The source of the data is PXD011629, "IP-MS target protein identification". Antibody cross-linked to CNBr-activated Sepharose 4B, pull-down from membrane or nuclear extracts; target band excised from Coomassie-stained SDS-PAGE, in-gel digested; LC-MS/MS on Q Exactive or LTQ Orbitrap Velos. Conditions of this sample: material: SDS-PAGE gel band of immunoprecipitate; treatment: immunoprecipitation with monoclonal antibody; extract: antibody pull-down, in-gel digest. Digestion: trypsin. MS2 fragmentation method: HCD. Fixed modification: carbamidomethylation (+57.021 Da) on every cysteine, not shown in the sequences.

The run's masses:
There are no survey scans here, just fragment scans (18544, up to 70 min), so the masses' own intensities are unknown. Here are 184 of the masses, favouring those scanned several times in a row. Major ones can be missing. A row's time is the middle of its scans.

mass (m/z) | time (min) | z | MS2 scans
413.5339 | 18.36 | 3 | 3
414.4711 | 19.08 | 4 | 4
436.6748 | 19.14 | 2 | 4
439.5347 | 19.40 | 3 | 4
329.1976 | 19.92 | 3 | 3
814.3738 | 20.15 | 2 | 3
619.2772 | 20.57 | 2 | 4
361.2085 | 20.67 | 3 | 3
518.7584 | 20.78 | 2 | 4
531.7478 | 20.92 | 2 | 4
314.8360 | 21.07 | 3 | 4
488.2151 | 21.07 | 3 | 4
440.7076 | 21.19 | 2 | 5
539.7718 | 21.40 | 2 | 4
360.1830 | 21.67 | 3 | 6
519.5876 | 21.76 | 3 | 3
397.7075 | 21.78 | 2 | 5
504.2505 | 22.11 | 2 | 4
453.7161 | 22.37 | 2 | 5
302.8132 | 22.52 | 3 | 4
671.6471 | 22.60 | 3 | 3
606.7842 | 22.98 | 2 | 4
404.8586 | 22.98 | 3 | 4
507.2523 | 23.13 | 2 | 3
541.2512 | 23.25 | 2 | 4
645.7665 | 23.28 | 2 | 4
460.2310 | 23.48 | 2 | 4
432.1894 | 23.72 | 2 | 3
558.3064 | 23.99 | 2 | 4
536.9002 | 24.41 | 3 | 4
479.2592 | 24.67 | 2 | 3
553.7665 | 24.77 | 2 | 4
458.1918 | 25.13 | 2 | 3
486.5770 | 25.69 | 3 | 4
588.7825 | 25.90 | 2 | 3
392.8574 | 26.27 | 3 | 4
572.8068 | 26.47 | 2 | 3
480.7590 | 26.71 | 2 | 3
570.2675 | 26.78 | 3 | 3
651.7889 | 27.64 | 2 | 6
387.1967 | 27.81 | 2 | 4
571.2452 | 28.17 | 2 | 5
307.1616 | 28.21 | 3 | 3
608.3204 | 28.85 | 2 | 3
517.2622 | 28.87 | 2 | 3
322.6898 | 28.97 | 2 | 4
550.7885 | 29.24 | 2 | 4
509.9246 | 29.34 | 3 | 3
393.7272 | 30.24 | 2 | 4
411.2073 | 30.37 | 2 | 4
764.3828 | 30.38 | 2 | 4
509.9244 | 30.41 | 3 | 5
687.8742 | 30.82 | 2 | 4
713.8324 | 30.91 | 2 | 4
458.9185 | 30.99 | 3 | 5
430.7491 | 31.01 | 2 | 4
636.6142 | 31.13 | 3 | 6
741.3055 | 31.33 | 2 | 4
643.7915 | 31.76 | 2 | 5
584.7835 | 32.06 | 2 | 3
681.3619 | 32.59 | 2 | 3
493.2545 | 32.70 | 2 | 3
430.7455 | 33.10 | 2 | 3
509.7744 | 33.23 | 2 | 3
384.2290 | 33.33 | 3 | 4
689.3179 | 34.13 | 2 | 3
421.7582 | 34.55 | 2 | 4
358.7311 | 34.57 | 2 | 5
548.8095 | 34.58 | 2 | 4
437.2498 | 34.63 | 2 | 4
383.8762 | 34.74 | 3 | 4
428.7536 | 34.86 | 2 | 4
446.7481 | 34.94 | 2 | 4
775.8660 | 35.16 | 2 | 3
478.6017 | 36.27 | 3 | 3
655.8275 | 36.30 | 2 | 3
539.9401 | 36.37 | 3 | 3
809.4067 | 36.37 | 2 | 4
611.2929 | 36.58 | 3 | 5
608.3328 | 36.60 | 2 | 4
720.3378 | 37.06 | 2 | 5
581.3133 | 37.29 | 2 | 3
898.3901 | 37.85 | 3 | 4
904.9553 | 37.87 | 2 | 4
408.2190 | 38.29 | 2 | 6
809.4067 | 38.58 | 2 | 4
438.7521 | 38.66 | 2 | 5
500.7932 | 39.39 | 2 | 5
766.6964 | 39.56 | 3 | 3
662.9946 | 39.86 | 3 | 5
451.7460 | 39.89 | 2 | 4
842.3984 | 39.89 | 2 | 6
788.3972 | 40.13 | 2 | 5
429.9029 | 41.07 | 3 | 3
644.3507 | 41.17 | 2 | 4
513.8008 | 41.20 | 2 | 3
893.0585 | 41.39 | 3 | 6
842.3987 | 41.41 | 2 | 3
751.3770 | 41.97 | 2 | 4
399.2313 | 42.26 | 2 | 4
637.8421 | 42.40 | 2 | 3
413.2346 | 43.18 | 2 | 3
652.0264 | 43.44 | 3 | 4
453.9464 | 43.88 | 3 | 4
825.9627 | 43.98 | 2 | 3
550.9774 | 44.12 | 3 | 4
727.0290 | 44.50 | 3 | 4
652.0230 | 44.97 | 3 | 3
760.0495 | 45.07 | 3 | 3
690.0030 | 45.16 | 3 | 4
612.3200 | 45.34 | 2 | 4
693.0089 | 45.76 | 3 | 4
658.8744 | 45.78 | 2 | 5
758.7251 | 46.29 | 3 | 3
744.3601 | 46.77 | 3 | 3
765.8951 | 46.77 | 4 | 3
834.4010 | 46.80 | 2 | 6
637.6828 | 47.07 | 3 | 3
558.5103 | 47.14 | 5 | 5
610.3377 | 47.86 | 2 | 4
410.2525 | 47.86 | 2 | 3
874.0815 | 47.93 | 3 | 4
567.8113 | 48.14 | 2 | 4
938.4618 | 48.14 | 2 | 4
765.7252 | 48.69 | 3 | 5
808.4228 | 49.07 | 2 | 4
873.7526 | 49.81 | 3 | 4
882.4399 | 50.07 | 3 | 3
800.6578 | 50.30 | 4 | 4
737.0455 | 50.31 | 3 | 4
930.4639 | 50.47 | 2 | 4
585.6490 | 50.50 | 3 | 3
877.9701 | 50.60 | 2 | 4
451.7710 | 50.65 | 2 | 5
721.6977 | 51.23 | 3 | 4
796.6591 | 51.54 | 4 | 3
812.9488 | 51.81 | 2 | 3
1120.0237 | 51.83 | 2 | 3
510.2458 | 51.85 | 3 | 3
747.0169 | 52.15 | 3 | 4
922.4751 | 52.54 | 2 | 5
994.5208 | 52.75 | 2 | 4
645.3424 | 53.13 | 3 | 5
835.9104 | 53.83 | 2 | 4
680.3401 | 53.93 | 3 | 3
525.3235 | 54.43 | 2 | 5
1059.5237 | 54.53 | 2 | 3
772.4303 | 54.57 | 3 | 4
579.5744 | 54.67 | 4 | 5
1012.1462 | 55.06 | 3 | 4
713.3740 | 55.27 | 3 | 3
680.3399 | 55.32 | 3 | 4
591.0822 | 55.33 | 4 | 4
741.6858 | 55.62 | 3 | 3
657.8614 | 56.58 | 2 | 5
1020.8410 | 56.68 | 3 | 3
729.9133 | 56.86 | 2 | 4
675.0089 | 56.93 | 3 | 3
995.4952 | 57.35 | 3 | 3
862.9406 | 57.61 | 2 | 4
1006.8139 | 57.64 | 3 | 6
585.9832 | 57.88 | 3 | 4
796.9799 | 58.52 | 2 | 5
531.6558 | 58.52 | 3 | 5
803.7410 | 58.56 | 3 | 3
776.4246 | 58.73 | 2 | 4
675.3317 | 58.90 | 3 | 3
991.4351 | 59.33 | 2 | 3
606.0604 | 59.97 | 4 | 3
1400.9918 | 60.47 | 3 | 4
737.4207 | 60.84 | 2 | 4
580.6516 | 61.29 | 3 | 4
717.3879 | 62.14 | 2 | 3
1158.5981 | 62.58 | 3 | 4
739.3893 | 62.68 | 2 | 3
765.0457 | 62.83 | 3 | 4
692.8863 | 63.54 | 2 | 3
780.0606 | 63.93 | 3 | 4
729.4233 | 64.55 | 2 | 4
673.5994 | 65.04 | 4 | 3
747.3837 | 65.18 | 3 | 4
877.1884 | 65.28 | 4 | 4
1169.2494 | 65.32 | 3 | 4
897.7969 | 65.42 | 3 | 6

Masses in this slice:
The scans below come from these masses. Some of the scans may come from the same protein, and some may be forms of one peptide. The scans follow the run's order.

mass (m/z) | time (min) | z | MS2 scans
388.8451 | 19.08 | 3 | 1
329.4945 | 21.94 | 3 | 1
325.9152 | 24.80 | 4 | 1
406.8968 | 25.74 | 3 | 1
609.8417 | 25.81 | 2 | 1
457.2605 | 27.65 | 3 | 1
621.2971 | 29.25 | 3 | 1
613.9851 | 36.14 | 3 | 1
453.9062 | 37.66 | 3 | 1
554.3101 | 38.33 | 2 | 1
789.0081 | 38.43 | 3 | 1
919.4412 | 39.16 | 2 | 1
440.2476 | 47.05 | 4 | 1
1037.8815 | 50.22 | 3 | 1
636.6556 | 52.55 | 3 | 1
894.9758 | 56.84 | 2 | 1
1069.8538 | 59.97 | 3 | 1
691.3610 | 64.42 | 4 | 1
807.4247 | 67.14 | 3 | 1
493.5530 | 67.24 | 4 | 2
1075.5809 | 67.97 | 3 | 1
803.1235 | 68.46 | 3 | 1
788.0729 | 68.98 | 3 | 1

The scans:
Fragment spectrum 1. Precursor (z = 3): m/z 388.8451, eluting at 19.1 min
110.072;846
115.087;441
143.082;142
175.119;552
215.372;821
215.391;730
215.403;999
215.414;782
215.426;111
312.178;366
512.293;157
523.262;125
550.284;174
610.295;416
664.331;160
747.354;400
First choice: AAQM(ox)HSGYQR (confidence 99%)
Source protein: RNA-binding protein 14 (RBM14, Q96PK6, Homo sapiens)
Peak annotations:
- 110.072: immonium H
- 175.119: y1
- 115.087: a2
- 610.295: y5
- 747.354: y6
- 143.082: b2
- 523.262: y4

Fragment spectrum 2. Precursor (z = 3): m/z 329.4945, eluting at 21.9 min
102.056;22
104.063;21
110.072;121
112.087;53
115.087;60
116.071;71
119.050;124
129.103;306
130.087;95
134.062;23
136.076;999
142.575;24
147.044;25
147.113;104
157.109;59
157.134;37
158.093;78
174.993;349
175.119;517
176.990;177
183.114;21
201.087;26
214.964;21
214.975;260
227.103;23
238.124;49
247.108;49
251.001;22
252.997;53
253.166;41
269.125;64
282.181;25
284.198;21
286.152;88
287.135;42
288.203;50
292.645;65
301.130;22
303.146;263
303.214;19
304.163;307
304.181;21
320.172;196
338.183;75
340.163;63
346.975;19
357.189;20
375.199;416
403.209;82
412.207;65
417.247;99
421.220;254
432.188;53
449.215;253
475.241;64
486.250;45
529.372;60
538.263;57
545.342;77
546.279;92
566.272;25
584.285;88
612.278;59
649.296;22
First choice: YREYAER (confidence 99%)
Source protein: Pre-mRNA 3'-end-processing factor FIP1 (FIP1L1, Q6UN15, Homo sapiens)
Peak annotations:
- 136.076: immonium Y
- 175.119: y1
- 375.199: y3
- 304.163: y2
- 303.146: b2-NH3
- 421.220: a3
- 449.215: b3
- 320.172: b2
- 286.152: y2-H2O
- 584.285: a4
- 158.093: y1-NH3
- 412.207: y6++
- 612.278: b4
- 157.109: y1-H2O
- 538.263: y4
- 432.188: b3-NH3
- 112.087: immonium R-NH3
- 287.135: y2-NH3
- 201.087: AE internal
- 649.296: y5-H2O
- 102.056: immonium E
- 357.189: y3-H2O

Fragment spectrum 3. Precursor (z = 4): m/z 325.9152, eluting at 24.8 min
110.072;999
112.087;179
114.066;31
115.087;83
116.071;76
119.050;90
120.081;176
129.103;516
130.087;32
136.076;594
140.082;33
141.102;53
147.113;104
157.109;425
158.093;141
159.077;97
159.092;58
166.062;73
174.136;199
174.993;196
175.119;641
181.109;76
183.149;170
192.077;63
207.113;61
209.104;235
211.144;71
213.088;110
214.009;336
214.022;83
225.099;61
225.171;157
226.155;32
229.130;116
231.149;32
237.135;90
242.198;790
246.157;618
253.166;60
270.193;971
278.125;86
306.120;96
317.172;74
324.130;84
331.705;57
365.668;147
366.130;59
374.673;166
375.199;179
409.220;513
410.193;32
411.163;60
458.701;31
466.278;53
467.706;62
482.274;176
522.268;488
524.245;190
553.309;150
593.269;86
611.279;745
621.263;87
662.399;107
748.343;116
First choice: RLPDAHSDYAR (confidence 99%)
Source protein: RNA-binding protein 14 (RBM14, Q96PK6, Homo sapiens)
Peak annotations:
- 110.072: immonium H
- 270.193: b2
- 242.198: a2
- 611.279: y5
- 175.119: y1
- 246.157: y2
- 136.076: immonium Y
- 409.220: y3
- 157.109: y1-H2O
- 209.104: AH internal
- 524.245: y4
- 112.087: immonium R-NH3
- 482.274: b4
- 183.149: LP-CO internal
- 374.673: y6++
- 553.309: b5
- 365.668: y6-H2O++
- 158.093: y1-NH3
- 229.130: y2-NH3
- 748.343: y6
- 213.088: PD internal
- 593.269: y5-H2O
- 324.130: DAH internal
- 181.109: AH-CO internal
- 211.144: LP internal
- 467.706: y8++
- 225.099: HS internal
- 253.166: b2-NH3
- 411.163: DAHS internal
- 366.130: SDY internal
- 410.193: y7++
- 458.701: y8-H2O++

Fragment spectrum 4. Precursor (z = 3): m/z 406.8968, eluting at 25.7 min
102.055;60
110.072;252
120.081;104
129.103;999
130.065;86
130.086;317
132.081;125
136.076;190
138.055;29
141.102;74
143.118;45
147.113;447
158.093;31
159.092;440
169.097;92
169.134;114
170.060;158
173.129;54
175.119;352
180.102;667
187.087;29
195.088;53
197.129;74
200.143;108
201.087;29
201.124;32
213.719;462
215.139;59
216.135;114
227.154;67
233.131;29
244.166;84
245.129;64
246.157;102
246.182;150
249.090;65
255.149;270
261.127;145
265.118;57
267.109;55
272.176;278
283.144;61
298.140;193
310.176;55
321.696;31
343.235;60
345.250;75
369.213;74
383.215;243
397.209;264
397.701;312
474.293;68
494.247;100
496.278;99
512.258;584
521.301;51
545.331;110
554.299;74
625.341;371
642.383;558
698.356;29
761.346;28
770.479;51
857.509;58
First choice: LM(ox)TSKPAEVVK (confidence 99%)
Source protein: Integrator complex subunit 4 (INTS4, Q96HW7, Homo sapiens)
Peak annotations:
- 129.103: y1-H2O
- 642.383: y6
- 147.113: y1
- 130.086: y1-NH3
- 246.182: y2
- 261.127: b2
- 545.331: y5
- 345.250: y3
- 197.129: b2-CH4SO
- 474.293: y4
- 102.055: immonium E
- 857.509: y8
- 173.129: y3++
- 770.479: y7
- 321.696: y6++
- 233.131: a2

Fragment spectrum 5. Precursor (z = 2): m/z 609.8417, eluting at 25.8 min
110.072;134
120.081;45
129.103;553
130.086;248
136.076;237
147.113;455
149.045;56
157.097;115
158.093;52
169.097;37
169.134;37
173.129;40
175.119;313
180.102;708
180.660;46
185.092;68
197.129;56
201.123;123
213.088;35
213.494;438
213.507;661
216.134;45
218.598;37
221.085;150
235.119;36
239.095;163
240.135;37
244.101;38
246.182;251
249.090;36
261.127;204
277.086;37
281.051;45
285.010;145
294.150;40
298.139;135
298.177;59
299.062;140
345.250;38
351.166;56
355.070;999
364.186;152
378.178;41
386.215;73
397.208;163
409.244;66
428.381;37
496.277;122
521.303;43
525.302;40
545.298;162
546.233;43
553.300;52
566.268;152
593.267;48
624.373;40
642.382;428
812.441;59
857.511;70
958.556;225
The same neutral mass as scan 4, at another charge and at about the same time. The peaks in common include that scan's b2, y1, y2, y3, y6 and y8.
First choice: LM(ox)TSKPAEVVK (confidence 99%)
Source protein: Integrator complex subunit 4 (INTS4, Q96HW7, Homo sapiens)
Peak annotations:
- 129.103: y1-H2O
- 147.113: y1
- 642.382: y6
- 246.182: y2
- 130.086: y1-NH3
- 958.556: y9
- 261.127: b2
- 397.208: PAEV internal
- 298.139: PAE internal
- 496.277: PAEVV internal
- 857.511: y8
- 298.177: b3-CH4SO
- 197.129: b2-CH4SO
- 553.300: y10++
- 521.303: y10-CH4SO++
- 624.373: y6-H2O
- 345.250: y3

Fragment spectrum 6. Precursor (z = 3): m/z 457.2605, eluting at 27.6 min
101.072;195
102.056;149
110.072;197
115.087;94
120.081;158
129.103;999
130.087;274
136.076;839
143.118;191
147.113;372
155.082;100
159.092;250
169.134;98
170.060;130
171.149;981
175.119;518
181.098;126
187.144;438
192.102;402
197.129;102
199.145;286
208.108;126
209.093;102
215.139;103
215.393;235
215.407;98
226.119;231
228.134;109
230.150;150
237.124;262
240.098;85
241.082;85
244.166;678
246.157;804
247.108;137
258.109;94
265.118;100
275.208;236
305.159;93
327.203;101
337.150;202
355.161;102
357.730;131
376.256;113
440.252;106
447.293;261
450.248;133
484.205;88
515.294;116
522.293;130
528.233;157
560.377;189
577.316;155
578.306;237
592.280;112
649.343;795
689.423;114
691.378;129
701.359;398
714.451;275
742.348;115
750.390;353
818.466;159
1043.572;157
First choice: VVQPQEEIATKK (confidence 99%)
Source protein: Integrator complex subunit 4 (INTS4, Q96HW7, Homo sapiens)
Peak annotations:
- 129.103: y1-H2O
- 171.149: a2
- 147.113: y1
- 199.145: b2
- 130.087: y1-NH3
- 447.293: y4
- 275.208: y2
- 337.150: PQE-H2O internal
- 101.072: immonium Q
- 560.377: y5
- 818.466: y7
- 1043.572: y9
- 577.316: y10-H2O++
- 102.056: immonium E
- 522.293: y9++
- 689.423: y6
- 376.256: y3
- 355.161: PQE internal
- 327.203: b3
- 484.205: PQEE internal

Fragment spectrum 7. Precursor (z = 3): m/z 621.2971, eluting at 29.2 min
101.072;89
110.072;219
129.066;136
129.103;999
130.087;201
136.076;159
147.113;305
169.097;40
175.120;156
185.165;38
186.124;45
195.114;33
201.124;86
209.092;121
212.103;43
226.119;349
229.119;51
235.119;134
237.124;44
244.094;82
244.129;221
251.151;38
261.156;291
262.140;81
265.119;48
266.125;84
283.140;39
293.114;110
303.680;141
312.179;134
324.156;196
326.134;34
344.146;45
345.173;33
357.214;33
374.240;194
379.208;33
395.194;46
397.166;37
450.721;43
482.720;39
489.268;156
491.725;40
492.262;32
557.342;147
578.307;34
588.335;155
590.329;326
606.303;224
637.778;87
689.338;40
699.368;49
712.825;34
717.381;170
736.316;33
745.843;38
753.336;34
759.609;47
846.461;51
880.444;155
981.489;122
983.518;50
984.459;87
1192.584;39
First choice: AGDKPHM(ox)QTYEVDLNK (confidence 99%)
Source protein: Succinate dehydrogenase [ubiquinone] iron-sulfur subunit, mitochondrial (SDHB, P21912, Homo sapiens)
Peak annotations:
- 129.103: y1-H2O
- 226.119: b5-H2O++
- 147.113: y1
- 261.156: y2
- 606.303: b6
- 244.129: y2-NH3
- 110.072: immonium H
- 130.087: y1-NH3
- 374.240: y3
- 717.381: y6
- 136.076: immonium Y
- 489.268: y4
- 588.335: y5
- 880.444: y7
- 129.066: b2
- 235.119: PH internal
- 981.489: y8
- 293.114: YE internal
- 101.072: a2
- 637.778: b11++
- 201.124: EV-CO internal
- 244.094: b3
- 229.119: EV internal
- 699.368: y6-H2O
- 265.119: TY internal
- 344.146: EVD internal
- 237.124: TY-CO internal
- 491.725: b9++
- 689.338: b7-CH4SO
- 1192.584: y10-CH4SO
- 482.720: b9-H2O++
- 326.134: EVD-H2O internal
- 578.307: a6
- 753.336: b7
- 357.214: y3-NH3
- 736.316: b7-NH3

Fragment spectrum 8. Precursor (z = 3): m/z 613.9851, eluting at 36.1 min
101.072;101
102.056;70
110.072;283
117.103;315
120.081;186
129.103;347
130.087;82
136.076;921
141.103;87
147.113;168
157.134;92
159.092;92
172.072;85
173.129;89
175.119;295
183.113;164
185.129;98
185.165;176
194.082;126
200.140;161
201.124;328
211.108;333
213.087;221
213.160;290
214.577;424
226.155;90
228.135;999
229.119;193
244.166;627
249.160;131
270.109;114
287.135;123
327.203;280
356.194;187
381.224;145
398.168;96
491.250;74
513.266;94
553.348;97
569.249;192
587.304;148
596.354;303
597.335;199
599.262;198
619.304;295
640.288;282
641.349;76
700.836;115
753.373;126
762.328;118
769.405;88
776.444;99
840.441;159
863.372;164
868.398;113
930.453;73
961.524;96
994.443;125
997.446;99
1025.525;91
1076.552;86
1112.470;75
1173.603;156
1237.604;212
First choice: VQVLYPDGQAQM(ox)IHPK (confidence 99%)
Source protein: Integrator complex subunit 4 (INTS4, Q96HW7, Homo sapiens)
Peak annotations:
- 228.135: b2
- 136.076: immonium Y
- 244.166: y2
- 129.103: y1-H2O
- 211.108: b2-NH3
- 619.304: y11++
- 213.160: VL internal
- 110.072: immonium H
- 327.203: b3
- 213.087: PD internal
- 1237.604: y11
- 185.165: VL-CO internal
- 147.113: y1
- 200.140: a2
- 840.441: y7
- 1173.603: y11-CH4SO
- 587.304: y11-CH4SO++
- 381.224: y3
- 700.836: y12++
- 270.109: PDG internal
- 101.072: immonium Q
- 776.444: y7-CH4SO
- 398.168: PDGQ internal
- 961.524: y9-CH4SO
- 513.266: y9++
- 1025.525: y9
- 226.155: y2-H2O
- 769.405: y6
- 1076.552: y10-CH4SO
- 130.087: y1-NH3
- 641.349: y5

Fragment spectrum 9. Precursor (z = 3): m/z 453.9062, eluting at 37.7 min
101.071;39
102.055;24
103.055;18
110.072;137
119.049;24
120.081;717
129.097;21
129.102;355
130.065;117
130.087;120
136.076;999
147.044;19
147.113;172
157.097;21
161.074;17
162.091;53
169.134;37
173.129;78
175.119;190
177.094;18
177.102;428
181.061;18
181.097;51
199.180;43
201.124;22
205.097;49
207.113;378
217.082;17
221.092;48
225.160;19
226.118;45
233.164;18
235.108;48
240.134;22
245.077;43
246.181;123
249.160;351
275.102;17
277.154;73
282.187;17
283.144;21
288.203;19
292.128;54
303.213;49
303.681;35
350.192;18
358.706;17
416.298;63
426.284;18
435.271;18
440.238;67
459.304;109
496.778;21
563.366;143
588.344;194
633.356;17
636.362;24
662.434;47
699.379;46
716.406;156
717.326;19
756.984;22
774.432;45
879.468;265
First choice: GFYIYQEGVKR (confidence 99%)
Source protein: Trifunctional enzyme subunit alpha, mitochondrial (HADHA, P40939, Homo sapiens)
Peak annotations:
- 136.076: immonium Y
- 120.081: immonium F
- 177.102: a2
- 129.102: GV-CO internal
- 249.160: YI-CO internal
- 879.468: y7
- 588.344: y5
- 175.119: y1
- 716.406: y6
- 459.304: y4
- 277.154: YI internal
- 440.238: y7++
- 292.128: YQ internal
- 205.097: b2
- 303.213: y2
- 699.379: y6-NH3
- 101.071: immonium Q
- 102.055: immonium E
- 496.778: y8++
- 157.097: GV internal
- 350.192: y6-NH3++
- 358.706: y6++

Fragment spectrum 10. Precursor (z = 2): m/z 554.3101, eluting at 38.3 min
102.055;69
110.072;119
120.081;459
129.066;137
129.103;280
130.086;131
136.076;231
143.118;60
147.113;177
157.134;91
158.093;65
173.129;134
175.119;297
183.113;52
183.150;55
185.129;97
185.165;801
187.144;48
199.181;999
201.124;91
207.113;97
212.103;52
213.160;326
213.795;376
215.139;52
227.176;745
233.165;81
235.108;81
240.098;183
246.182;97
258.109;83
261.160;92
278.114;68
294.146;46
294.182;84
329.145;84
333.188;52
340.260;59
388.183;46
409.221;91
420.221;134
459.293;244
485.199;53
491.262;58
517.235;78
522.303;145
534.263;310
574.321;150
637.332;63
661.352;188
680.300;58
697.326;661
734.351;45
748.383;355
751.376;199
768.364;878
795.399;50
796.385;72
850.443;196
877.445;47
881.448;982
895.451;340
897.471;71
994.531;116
First choice: LLLAYNSSAR (confidence 99%)
Source protein: Integrator complex subunit 4 (INTS4, Q96HW7, Homo sapiens)
Peak annotations:
- 199.181: a2
- 881.448: y8
- 768.364: y7
- 227.176: b2
- 697.326: y6
- 534.263: y5
- 175.119: y1
- 136.076: immonium Y
- 420.221: y4
- 994.531: y9
- 207.113: AY-CO internal
- 185.129: LA internal
- 157.134: LA-CO internal
- 235.108: AY internal
- 517.235: y5-NH3
- 278.114: YN internal
- 158.093: y1-NH3
- 340.260: b3
- 680.300: y6-NH3
- 333.188: y3

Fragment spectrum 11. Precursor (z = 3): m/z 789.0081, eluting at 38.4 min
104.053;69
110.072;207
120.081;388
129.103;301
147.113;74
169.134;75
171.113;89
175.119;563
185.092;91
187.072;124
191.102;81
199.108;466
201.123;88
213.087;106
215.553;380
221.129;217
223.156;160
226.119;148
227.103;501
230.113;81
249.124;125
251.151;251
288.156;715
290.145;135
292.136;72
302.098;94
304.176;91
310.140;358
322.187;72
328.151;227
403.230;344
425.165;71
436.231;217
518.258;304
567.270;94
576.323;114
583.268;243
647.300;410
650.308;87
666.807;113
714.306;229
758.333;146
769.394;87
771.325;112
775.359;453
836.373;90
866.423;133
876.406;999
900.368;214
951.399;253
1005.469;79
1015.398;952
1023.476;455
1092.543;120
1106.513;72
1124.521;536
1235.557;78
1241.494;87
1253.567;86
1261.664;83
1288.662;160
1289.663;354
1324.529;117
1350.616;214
First choice: HLANM(ox)MGEDPETFTQEDIDR (confidence 85%); alternatively HLANMM(ox)GEDPETFTQEDIDR (confidence 15%)
Source protein: Small ribosomal subunit protein uS9m (MRPS9, P82933, Homo sapiens)
Peak annotations (best match):
- 876.406: y7
- 1015.398: b9
- 175.119: y1
- 1124.521: y9
- 227.103: PE internal
- 199.108: PE-CO internal
- 1023.476: y8
- 775.359: y6
- 647.300: y5
- 120.081: immonium F
- 310.140: PET-H2O internal
- 403.230: y3
- 518.258: y4
- 951.399: b9-CH4SO
- 251.151: b2
- 583.268: b5
- 714.306: b6
- 328.151: PET internal
- 221.129: TF-CO internal
- 436.231: b4
- 900.368: b8
- 1350.616: y11
- 110.072: immonium H
- 223.156: a2
- 758.333: y6-NH3
- 290.145: y2
- 249.124: TF internal
- 187.072: GE internal
- 1324.529: b12-H2O
- 666.807: y11-H2O++
- 771.325: b7
- 213.087: DP internal
- 302.098: GED internal
- 185.092: DP-CO internal
- 304.176: b3-H2O
- 836.373: b8-CH4SO
- 1241.494: b11
- 650.308: b6-CH4SO
- 1253.567: y10
- 230.113: TQ internal
- 1005.469: y8-H2O
- 1235.557: y10-H2O
- 1106.513: y9-H2O
- 292.136: b5++
- 322.187: b3
- 104.053: immonium M

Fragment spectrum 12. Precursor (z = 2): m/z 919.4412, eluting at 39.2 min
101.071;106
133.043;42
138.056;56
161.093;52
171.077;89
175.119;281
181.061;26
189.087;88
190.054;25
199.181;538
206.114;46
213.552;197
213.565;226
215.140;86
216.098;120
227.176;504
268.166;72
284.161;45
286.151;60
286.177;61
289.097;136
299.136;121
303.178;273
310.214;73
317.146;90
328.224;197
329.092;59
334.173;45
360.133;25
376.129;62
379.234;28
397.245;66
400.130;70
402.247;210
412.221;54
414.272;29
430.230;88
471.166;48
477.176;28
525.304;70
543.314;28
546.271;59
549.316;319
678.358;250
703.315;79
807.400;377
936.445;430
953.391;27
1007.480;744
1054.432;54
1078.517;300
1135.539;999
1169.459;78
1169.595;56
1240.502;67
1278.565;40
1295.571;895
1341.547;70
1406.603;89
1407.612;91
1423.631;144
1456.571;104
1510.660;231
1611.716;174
First choice: LLTSQCGAAEEEFVQR (confidence 99%)
Source protein: Small ribosomal subunit protein uS9m (MRPS9, P82933, Homo sapiens)
Peak annotations:
- 1135.539: y10
- 1295.571: y11
- 1007.480: y8
- 199.181: a2
- 227.176: b2
- 936.445: y7
- 807.400: y6
- 549.316: y4
- 1078.517: y9
- 175.119: y1
- 303.178: y2
- 678.358: y5
- 1510.660: y13
- 402.247: y3
- 328.224: b3
- 1611.716: y14
- 1423.631: y12
- 289.097: QC internal
- 299.136: TSQ-H2O internal
- 216.098: SQ internal
- 101.071: immonium Q
- 1407.612: y12-NH3 iso1
- 317.146: TSQ internal
- 171.077: TS-H2O internal
- 1406.603: y12-NH3
- 430.230: LTSQ internal
- 189.087: TS internal
- 215.140: LT internal
- 703.315: y12-H2O++
- 310.214: b3-H2O
- 525.304: b5-H2O
- 397.245: b4-H2O
- 376.129: SQC internal
- 286.151: y2-NH3
- 161.093: TS-CO internal
- 133.043: immonium C(cam)
- 543.314: b5
- 477.176: TSQC internal
- 360.133: CGAA internal

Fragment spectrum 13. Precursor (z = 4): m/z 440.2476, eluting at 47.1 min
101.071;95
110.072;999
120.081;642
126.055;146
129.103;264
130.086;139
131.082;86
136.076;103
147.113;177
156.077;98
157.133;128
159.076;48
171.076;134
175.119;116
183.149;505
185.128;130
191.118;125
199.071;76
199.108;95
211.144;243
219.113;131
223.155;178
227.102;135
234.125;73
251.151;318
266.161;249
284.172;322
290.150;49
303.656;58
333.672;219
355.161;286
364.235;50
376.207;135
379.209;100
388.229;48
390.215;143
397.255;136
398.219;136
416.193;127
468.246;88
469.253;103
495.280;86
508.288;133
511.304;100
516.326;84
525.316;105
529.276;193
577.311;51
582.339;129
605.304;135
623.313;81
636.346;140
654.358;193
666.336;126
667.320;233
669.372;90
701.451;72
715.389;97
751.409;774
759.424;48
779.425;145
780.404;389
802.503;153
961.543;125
First choice: QSAFLHLPLPEQIHK (confidence 99%)
Source protein: Integrator complex subunit 4 (INTS4, Q96HW7, Homo sapiens)
Peak annotations:
- 110.072: immonium H
- 751.409: y6
- 120.081: immonium F
- 183.149: LP-CO internal
- 780.404: b7-NH3
- 284.172: y2
- 251.151: LH internal
- 355.161: PEQ internal
- 129.103: y1-H2O
- 266.161: y2-H2O
- 211.144: LP internal
- 667.320: b6-NH3
- 333.672: b6-H2O++
- 529.276: b5-H2O
- 654.358: y5
- 223.155: LH-CO internal
- 147.113: y1
- 779.425: b7-H2O
- 390.215: b7-H2O++
- 636.346: y5-H2O
- 130.086: y1-NH3
- 398.219: FLH internal
- 397.255: y3
- 227.102: PE internal
- 376.207: y6++
- 605.304: PEQIH internal
- 508.288: y4-NH3
- 219.113: AF internal
- 416.193: b4-H2O
- 666.336: b6-H2O
- 191.118: AF-CO internal
- 961.543: y8
- 525.316: y4
- 469.253: AFLH internal
- 511.304: FLHL internal
- 379.209: QIH internal
- 199.108: PE-CO internal
- 101.071: a1
- 468.246: LPEQ internal
- 495.280: b9-H2O++
- 131.082: SA-CO internal
- 199.071: b2-NH3
- 364.235: LHL internal
- 159.076: SA internal

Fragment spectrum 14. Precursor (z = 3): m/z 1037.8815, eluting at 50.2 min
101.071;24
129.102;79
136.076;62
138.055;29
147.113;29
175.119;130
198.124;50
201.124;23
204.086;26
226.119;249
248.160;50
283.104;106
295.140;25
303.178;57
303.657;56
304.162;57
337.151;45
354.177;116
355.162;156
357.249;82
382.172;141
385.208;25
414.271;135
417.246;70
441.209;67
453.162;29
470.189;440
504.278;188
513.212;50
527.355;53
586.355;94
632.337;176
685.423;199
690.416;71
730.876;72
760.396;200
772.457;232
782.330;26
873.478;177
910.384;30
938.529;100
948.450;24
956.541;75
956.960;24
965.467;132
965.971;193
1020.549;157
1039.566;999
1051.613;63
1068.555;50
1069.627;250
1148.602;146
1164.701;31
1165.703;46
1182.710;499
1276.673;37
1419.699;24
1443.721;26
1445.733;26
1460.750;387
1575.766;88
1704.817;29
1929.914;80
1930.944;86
First choice: KLVSSAVSPSIIPQEDPSQQFLQQSLER (confidence 99%)
Source protein: Integrator complex subunit 4 (INTS4, Q96HW7, Homo sapiens)
Peak annotations:
- 1182.710: b12
- 470.189: PQED internal
- 1460.750: y12
- 1069.627: b11
- 226.119: PQ internal
- 772.457: b8
- 760.396: y6
- 685.423: b7
- 965.971: y16++ iso1
- 504.278: y4
- 873.478: y7
- 632.337: y5
- 1020.549: y8
- 355.162: PQE internal
- 1148.602: y9
- 965.467: y16++
- 175.119: y1
- 938.529: b10-H2O
- 586.355: b6
- 1575.766: y13
- 1929.914: y16
- 956.541: b10
- 730.876: y12++
- 417.246: y3
- 441.209: PSQQ internal
- 1051.613: b11-H2O
- 304.162: y2
- 198.124: PQ-CO internal
- 337.151: PQE-H2O internal
- 1276.673: y10
- 1164.701: b12-H2O
- 1704.817: y14
- 1443.721: y12-NH3
- 385.208: SPSI internal
- 101.071: immonium Q
- 956.960: y16-NH3++
- 201.124: SI internal

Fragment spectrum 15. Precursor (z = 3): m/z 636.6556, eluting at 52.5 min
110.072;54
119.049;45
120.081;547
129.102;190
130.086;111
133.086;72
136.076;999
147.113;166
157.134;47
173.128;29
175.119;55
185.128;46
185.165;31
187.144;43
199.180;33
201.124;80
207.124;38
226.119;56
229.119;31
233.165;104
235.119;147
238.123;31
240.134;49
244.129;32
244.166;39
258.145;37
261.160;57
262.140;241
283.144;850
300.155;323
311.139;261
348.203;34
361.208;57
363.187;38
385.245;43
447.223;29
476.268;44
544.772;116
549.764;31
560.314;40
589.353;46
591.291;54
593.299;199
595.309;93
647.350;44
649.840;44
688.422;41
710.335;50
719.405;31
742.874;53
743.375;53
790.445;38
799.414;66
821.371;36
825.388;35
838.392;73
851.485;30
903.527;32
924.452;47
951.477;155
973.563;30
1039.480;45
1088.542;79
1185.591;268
First choice: YFIADLPHLQDSFVDK (confidence 99%)
Source protein: Integrator complex subunit 4 (INTS4, Q96HW7, Homo sapiens)
Peak annotations:
- 136.076: immonium Y
- 283.144: a2
- 120.081: immonium F
- 300.155: IAD internal
- 1185.591: y10
- 311.139: b2
- 262.140: y2
- 593.299: y10++
- 129.102: y1-H2O
- 147.113: y1
- 951.477: y8
- 235.119: PH internal
- 544.772: y9++
- 130.086: y1-NH3
- 233.165: FI-CO internal
- 595.309: y5
- 201.124: DL-CO internal
- 1088.542: y9
- 838.392: y7
- 799.414: y14++
- 261.160: FI internal
- 361.208: y3
- 110.072: immonium H
- 591.291: PHLQD internal
- 743.375: y13++ iso1
- 742.874: y13++
- 710.335: y6
- 157.134: IA-CO internal
- 185.128: IA internal
- 649.840: y11++
- 207.124: PH-CO internal
- 821.371: y7-NH3
- 348.203: LPH internal
- 244.129: y2-H2O
- 229.119: DL internal
- 447.223: FIAD internal

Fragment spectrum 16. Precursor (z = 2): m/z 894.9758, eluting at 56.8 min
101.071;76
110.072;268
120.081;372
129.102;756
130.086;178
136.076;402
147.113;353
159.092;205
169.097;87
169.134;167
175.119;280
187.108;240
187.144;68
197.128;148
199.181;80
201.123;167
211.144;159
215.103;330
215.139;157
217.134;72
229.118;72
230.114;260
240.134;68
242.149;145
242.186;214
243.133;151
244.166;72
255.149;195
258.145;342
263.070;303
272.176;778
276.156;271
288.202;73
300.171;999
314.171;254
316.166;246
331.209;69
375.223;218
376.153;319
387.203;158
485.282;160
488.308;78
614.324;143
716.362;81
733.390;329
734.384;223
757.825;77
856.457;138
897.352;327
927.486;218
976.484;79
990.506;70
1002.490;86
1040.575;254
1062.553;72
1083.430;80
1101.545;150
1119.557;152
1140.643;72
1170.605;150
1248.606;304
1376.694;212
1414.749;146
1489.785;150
First choice: WLIKEELEEMLVEK (confidence 99%)
Source protein: Small ribosomal subunit protein uS9m (MRPS9, P82933, Homo sapiens)
Peak annotations:
- 300.171: b2
- 272.176: a2
- 129.102: y1-H2O
- 147.113: y1
- 258.145: y2-H2O
- 1248.606: y10
- 276.156: y2
- 375.223: y3
- 1376.694: y11
- 159.092: immonium W
- 130.086: y1-NH3
- 1119.557: y9
- 1170.605: b9
- 1101.545: y9-H2O
- 1489.785: y12
- 488.308: y4

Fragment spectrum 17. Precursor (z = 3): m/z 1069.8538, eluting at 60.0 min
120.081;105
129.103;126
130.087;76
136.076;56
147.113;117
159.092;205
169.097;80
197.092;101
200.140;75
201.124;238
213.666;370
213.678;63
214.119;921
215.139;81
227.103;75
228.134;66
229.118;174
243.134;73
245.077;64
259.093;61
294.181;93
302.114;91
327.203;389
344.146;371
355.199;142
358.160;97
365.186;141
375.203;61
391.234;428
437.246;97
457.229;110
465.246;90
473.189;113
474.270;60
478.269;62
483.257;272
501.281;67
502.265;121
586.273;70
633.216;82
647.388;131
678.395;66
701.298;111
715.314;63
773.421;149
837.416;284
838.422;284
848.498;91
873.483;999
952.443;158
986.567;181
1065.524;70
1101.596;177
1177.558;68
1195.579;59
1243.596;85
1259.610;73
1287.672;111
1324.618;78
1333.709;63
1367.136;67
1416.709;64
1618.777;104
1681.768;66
First choice: unidentified

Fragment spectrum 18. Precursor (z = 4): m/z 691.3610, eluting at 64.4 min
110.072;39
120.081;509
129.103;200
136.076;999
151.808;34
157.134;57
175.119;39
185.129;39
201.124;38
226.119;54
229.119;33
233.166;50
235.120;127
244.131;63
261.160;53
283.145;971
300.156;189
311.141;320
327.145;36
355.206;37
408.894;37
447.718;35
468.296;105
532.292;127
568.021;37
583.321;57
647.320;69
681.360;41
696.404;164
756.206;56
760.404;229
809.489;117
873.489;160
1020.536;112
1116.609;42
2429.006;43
Against scan 15, the neutral mass is about 854.47 Da heavier. The peaks in common include that scan's b2. Shifted by that mass, divided by the ion's charge: scan 15's y2 to 1116.609 (y9 here), y10++ to 1020.536 (y17++ here).
First choice: YFIADLPHLQDSFVDKLLDLM(ox)PR (confidence 90%)
Source protein: Integrator complex subunit 4 (INTS4, Q96HW7, Homo sapiens)
Peak annotations:
- 136.076: immonium Y
- 283.145: a2
- 120.081: immonium F
- 311.141: b2
- 760.404: y6
- 300.156: IAD internal
- 696.404: y6-CH4SO
- 873.489: y7
- 532.292: y4
- 235.120: PH internal
- 809.489: y7-CH4SO
- 1020.536: y17++
- 468.296: y4-CH4SO
- 647.320: y5
- 244.131: DK internal
- 157.134: IA-CO internal
- 583.321: y5-CH4SO
- 261.160: FI internal
- 233.166: FI-CO internal
- 1116.609: y9
- 175.119: y1
- 185.129: IA internal
- 110.072: immonium H
- 201.124: DL-CO internal
- 229.119: DL internal

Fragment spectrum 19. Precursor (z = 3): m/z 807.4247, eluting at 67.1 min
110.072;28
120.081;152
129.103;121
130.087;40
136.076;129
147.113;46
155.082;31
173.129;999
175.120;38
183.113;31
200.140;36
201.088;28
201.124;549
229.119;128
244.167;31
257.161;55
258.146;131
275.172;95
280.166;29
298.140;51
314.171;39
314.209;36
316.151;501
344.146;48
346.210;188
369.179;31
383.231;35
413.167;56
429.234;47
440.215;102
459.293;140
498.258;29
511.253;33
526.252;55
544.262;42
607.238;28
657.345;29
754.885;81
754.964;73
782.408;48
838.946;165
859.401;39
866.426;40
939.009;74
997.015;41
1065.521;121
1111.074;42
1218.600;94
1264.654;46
First choice: SLDLDSIIDAVRTQYELIAQ(deam)R (confidence 50%); alternatively SLDLDSIIDAVRTQ(deam)YELIAQR (confidence 35%)
Source protein: Keratin, type II cytoskeletal 1b (KRT77, Q7Z794, Homo sapiens) (or a close relative), a common contaminant, if the peptide is right
Peak annotations (best match):
- 173.129: a2
- 201.124: b2
- 316.151: b3
- 838.946: y14++
- 136.076: immonium Y
- 229.119: LD internal
- 939.009: y16++
- 526.252: b5-H2O
- 298.140: b3-H2O
- 782.408: y13++
- 344.146: DLD internal
- 429.234: b4
- 544.262: b5
- 314.171: IAQ(deam) internal
- 175.120: y1
- 314.209: SII internal
- 183.113: b2-H2O
- 201.088: AQ(deam) internal

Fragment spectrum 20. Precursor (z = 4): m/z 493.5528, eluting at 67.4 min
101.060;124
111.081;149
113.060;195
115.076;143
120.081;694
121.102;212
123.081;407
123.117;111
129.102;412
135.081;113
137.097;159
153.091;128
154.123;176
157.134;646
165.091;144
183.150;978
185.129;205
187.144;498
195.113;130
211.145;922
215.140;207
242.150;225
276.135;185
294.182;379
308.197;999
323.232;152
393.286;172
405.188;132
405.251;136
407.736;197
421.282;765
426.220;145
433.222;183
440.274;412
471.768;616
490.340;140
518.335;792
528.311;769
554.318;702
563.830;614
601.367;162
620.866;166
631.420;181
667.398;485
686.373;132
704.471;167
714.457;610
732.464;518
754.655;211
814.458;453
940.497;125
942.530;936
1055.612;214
First choice: LPPLPLTLALGAFLNHRK (confidence 90%); alternatively PLPLPLTLALGAFLNHRK (confidence 5%)
Source protein: Mitochondrial import receptor subunit TOM40 homolog (TOMM40, O96008, Homo sapiens)
Peak annotations (best match):
- 308.197: b3
- 183.150: a2
- 942.530: y8
- 211.145: b2
- 518.335: b5
- 528.311: y9++
- 421.282: b4
- 554.318: y4
- 120.081: immonium F
- 157.134: LA-CO internal
- 471.768: y8++
- 563.830: y10++
- 714.457: b7-H2O
- 732.464: b7
- 187.144: LT-CO internal
- 667.398: y5
- 129.102: y1-H2O
- 440.274: y3
- 242.150: ALG internal
- 1055.612: y9
- 215.140: LT internal
- 185.129: LA internal
- 407.736: y6++
- 276.135: GAF internal
- 631.420: b6
- 393.286: a4
- 704.471: a7
- 490.340: a5
- 405.251: PPLP internal
- 195.113: PP internal

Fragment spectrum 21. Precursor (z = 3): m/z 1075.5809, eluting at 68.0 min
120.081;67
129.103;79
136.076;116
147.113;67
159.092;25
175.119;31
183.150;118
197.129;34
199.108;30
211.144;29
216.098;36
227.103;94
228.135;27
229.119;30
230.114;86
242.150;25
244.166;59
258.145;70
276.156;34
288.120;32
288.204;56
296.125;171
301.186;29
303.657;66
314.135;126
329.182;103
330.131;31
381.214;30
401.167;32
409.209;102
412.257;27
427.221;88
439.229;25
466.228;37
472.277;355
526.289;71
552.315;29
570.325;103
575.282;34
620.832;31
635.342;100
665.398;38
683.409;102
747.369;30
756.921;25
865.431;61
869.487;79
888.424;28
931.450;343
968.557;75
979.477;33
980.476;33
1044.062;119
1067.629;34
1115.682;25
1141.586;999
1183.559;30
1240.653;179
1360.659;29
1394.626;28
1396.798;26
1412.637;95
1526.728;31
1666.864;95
First choice: SAAVQLIWVVSQLYPESIVPIPSSNEEIR (confidence 99%)
Source protein: Integrator complex subunit 4 (INTS4, Q96HW7, Homo sapiens)
Peak annotations:
- 1141.586: y10
- 931.450: y8
- 1240.653: y11
- 296.125: PES-H2O internal
- 314.135: PES internal
- 183.150: PI-CO internal
- 136.076: immonium Y
- 329.182: b4
- 570.325: b6
- 683.409: b7
- 1666.864: y15
- 227.103: PE internal
- 427.221: PESI internal
- 230.114: b3
- 869.487: b8
- 968.557: b9
- 526.289: PESIV internal
- 288.204: y2
- 665.398: b7-H2O
- 466.228: y8++
- 216.098: SQ internal
- 1067.629: b10
- 197.129: VP internal
- 175.119: y1
- 620.832: y11++
- 747.369: y6
- 199.108: PE-CO internal
- 211.144: PI internal
- 552.315: b6-H2O
- 301.186: a4
- 412.257: AVQL internal
- 228.135: VQ internal
- 439.229: b5-H2O
- 159.092: immonium W
- 242.150: QL internal

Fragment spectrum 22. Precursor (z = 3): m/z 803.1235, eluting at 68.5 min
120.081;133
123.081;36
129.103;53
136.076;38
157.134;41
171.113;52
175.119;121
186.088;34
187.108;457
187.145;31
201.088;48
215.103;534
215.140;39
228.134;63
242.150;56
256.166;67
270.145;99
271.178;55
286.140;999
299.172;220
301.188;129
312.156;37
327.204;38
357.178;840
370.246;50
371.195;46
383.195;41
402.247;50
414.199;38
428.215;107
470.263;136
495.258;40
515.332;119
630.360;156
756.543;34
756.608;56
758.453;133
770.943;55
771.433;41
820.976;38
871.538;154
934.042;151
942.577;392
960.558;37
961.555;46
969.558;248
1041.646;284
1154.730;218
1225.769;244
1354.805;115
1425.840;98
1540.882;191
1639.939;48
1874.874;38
First choice: DVAAIAGGLVDAEALVALKDLLNR (confidence 99%)
Source protein: NADH-ubiquinone oxidoreductase 75 kDa subunit, mitochondrial (NDUFS1, P28331, Homo sapiens)
Peak annotations:
- 286.140: b3
- 357.178: b4
- 215.103: b2
- 187.108: a2
- 942.577: y8
- 1041.646: y9
- 969.558: y19++
- 1225.769: y11
- 299.172: IAGG internal
- 1154.730: y10
- 1540.882: y14
- 630.360: y5
- 871.538: y7
- 934.042: y18++
- 470.263: b5
- 758.453: y6
- 175.119: y1
- 515.332: y4
- 1354.805: y12
- 1425.840: y13
- 256.166: AAI internal
- 228.134: LN internal
- 242.150: VAA internal
- 770.943: y14++
- 171.113: VA internal
- 402.247: y3
- 201.088: AE internal
- 1639.939: y15
- 327.204: AAIA internal
- 960.558: y19-H2O++
- 186.088: AGG internal

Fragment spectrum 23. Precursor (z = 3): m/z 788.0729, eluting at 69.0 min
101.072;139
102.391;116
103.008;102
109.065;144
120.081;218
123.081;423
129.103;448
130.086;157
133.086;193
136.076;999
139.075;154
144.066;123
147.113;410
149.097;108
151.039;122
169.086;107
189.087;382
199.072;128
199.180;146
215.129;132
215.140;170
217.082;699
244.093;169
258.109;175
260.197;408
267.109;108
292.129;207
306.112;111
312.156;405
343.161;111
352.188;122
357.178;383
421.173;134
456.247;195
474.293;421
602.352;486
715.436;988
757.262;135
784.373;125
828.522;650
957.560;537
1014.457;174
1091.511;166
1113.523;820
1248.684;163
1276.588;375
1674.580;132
First choice: unknown

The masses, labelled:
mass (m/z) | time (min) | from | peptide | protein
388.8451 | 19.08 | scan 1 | AAQM(ox)HSGYQR | RBM14
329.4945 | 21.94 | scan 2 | YREYAER | FIP1L1
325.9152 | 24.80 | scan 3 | RLPDAHSDYAR | RBM14
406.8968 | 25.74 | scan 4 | LM(ox)TSKPAEVVK | INTS4
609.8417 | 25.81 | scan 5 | LM(ox)TSKPAEVVK | INTS4
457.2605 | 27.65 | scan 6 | VVQPQEEIATKK | INTS4
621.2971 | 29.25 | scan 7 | AGDKPHM(ox)QTYEVDLNK | SDHB
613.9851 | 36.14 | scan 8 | VQVLYPDGQAQM(ox)IHPK | INTS4
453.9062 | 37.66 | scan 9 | GFYIYQEGVKR | HADHA
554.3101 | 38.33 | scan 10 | LLLAYNSSAR | INTS4
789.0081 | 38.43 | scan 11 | HLANM(ox)MGEDPETFTQEDIDR (site uncertain) | MRPS9
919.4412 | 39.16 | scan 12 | LLTSQCGAAEEEFVQR | MRPS9
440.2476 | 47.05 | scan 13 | QSAFLHLPLPEQIHK | INTS4
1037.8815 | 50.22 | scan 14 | KLVSSAVSPSIIPQEDPSQQFLQQSLER | INTS4
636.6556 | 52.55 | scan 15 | YFIADLPHLQDSFVDK | INTS4
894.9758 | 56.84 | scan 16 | WLIKEELEEMLVEK | MRPS9
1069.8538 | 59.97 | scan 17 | no label | -
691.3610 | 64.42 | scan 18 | YFIADLPHLQDSFVDKLLDLM(ox)PR | INTS4
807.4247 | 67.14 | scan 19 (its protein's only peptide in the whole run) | SLDLDSIIDAVRTQYELIAQ(deam)R (only a guess) | KRT77 of Homo sapiens (or a close relative), a contaminant, if the peptide is right (rests on one peptide)
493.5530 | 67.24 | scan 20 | LPPLPLTLALGAFLNHRK | TOMM40
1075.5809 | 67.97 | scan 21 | SAAVQLIWVVSQLYPESIVPIPSSNEEIR | INTS4
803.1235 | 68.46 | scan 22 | DVAAIAGGLVDAEALVALKDLLNR | NDUFS1
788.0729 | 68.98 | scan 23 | no label | -

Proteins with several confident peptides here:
- Scans 1 and 3: 2 peptides of RNA-binding protein 14 (RBM14, Q96PK6, Homo sapiens). These scans cover residues 637-647 and 658-667 of its 669 residues.
- Scans 4, 5, 6, 8, 10, 13, 14, 15, 18 and 21: 9 peptides of Integrator complex subunit 4 (INTS4, Q96HW7, Homo sapiens). These scans cover residues 16-27, 250-278, 593-620, 764-797, 805-819, 863-878 and 913-922 of its 963 residues.
- Scans 11, 12 and 16: 3 peptides of Small ribosomal subunit protein uS9m (MRPS9, P82933, Homo sapiens). These scans cover residues 87-106, 199-212 and 228-243 of its 396 residues.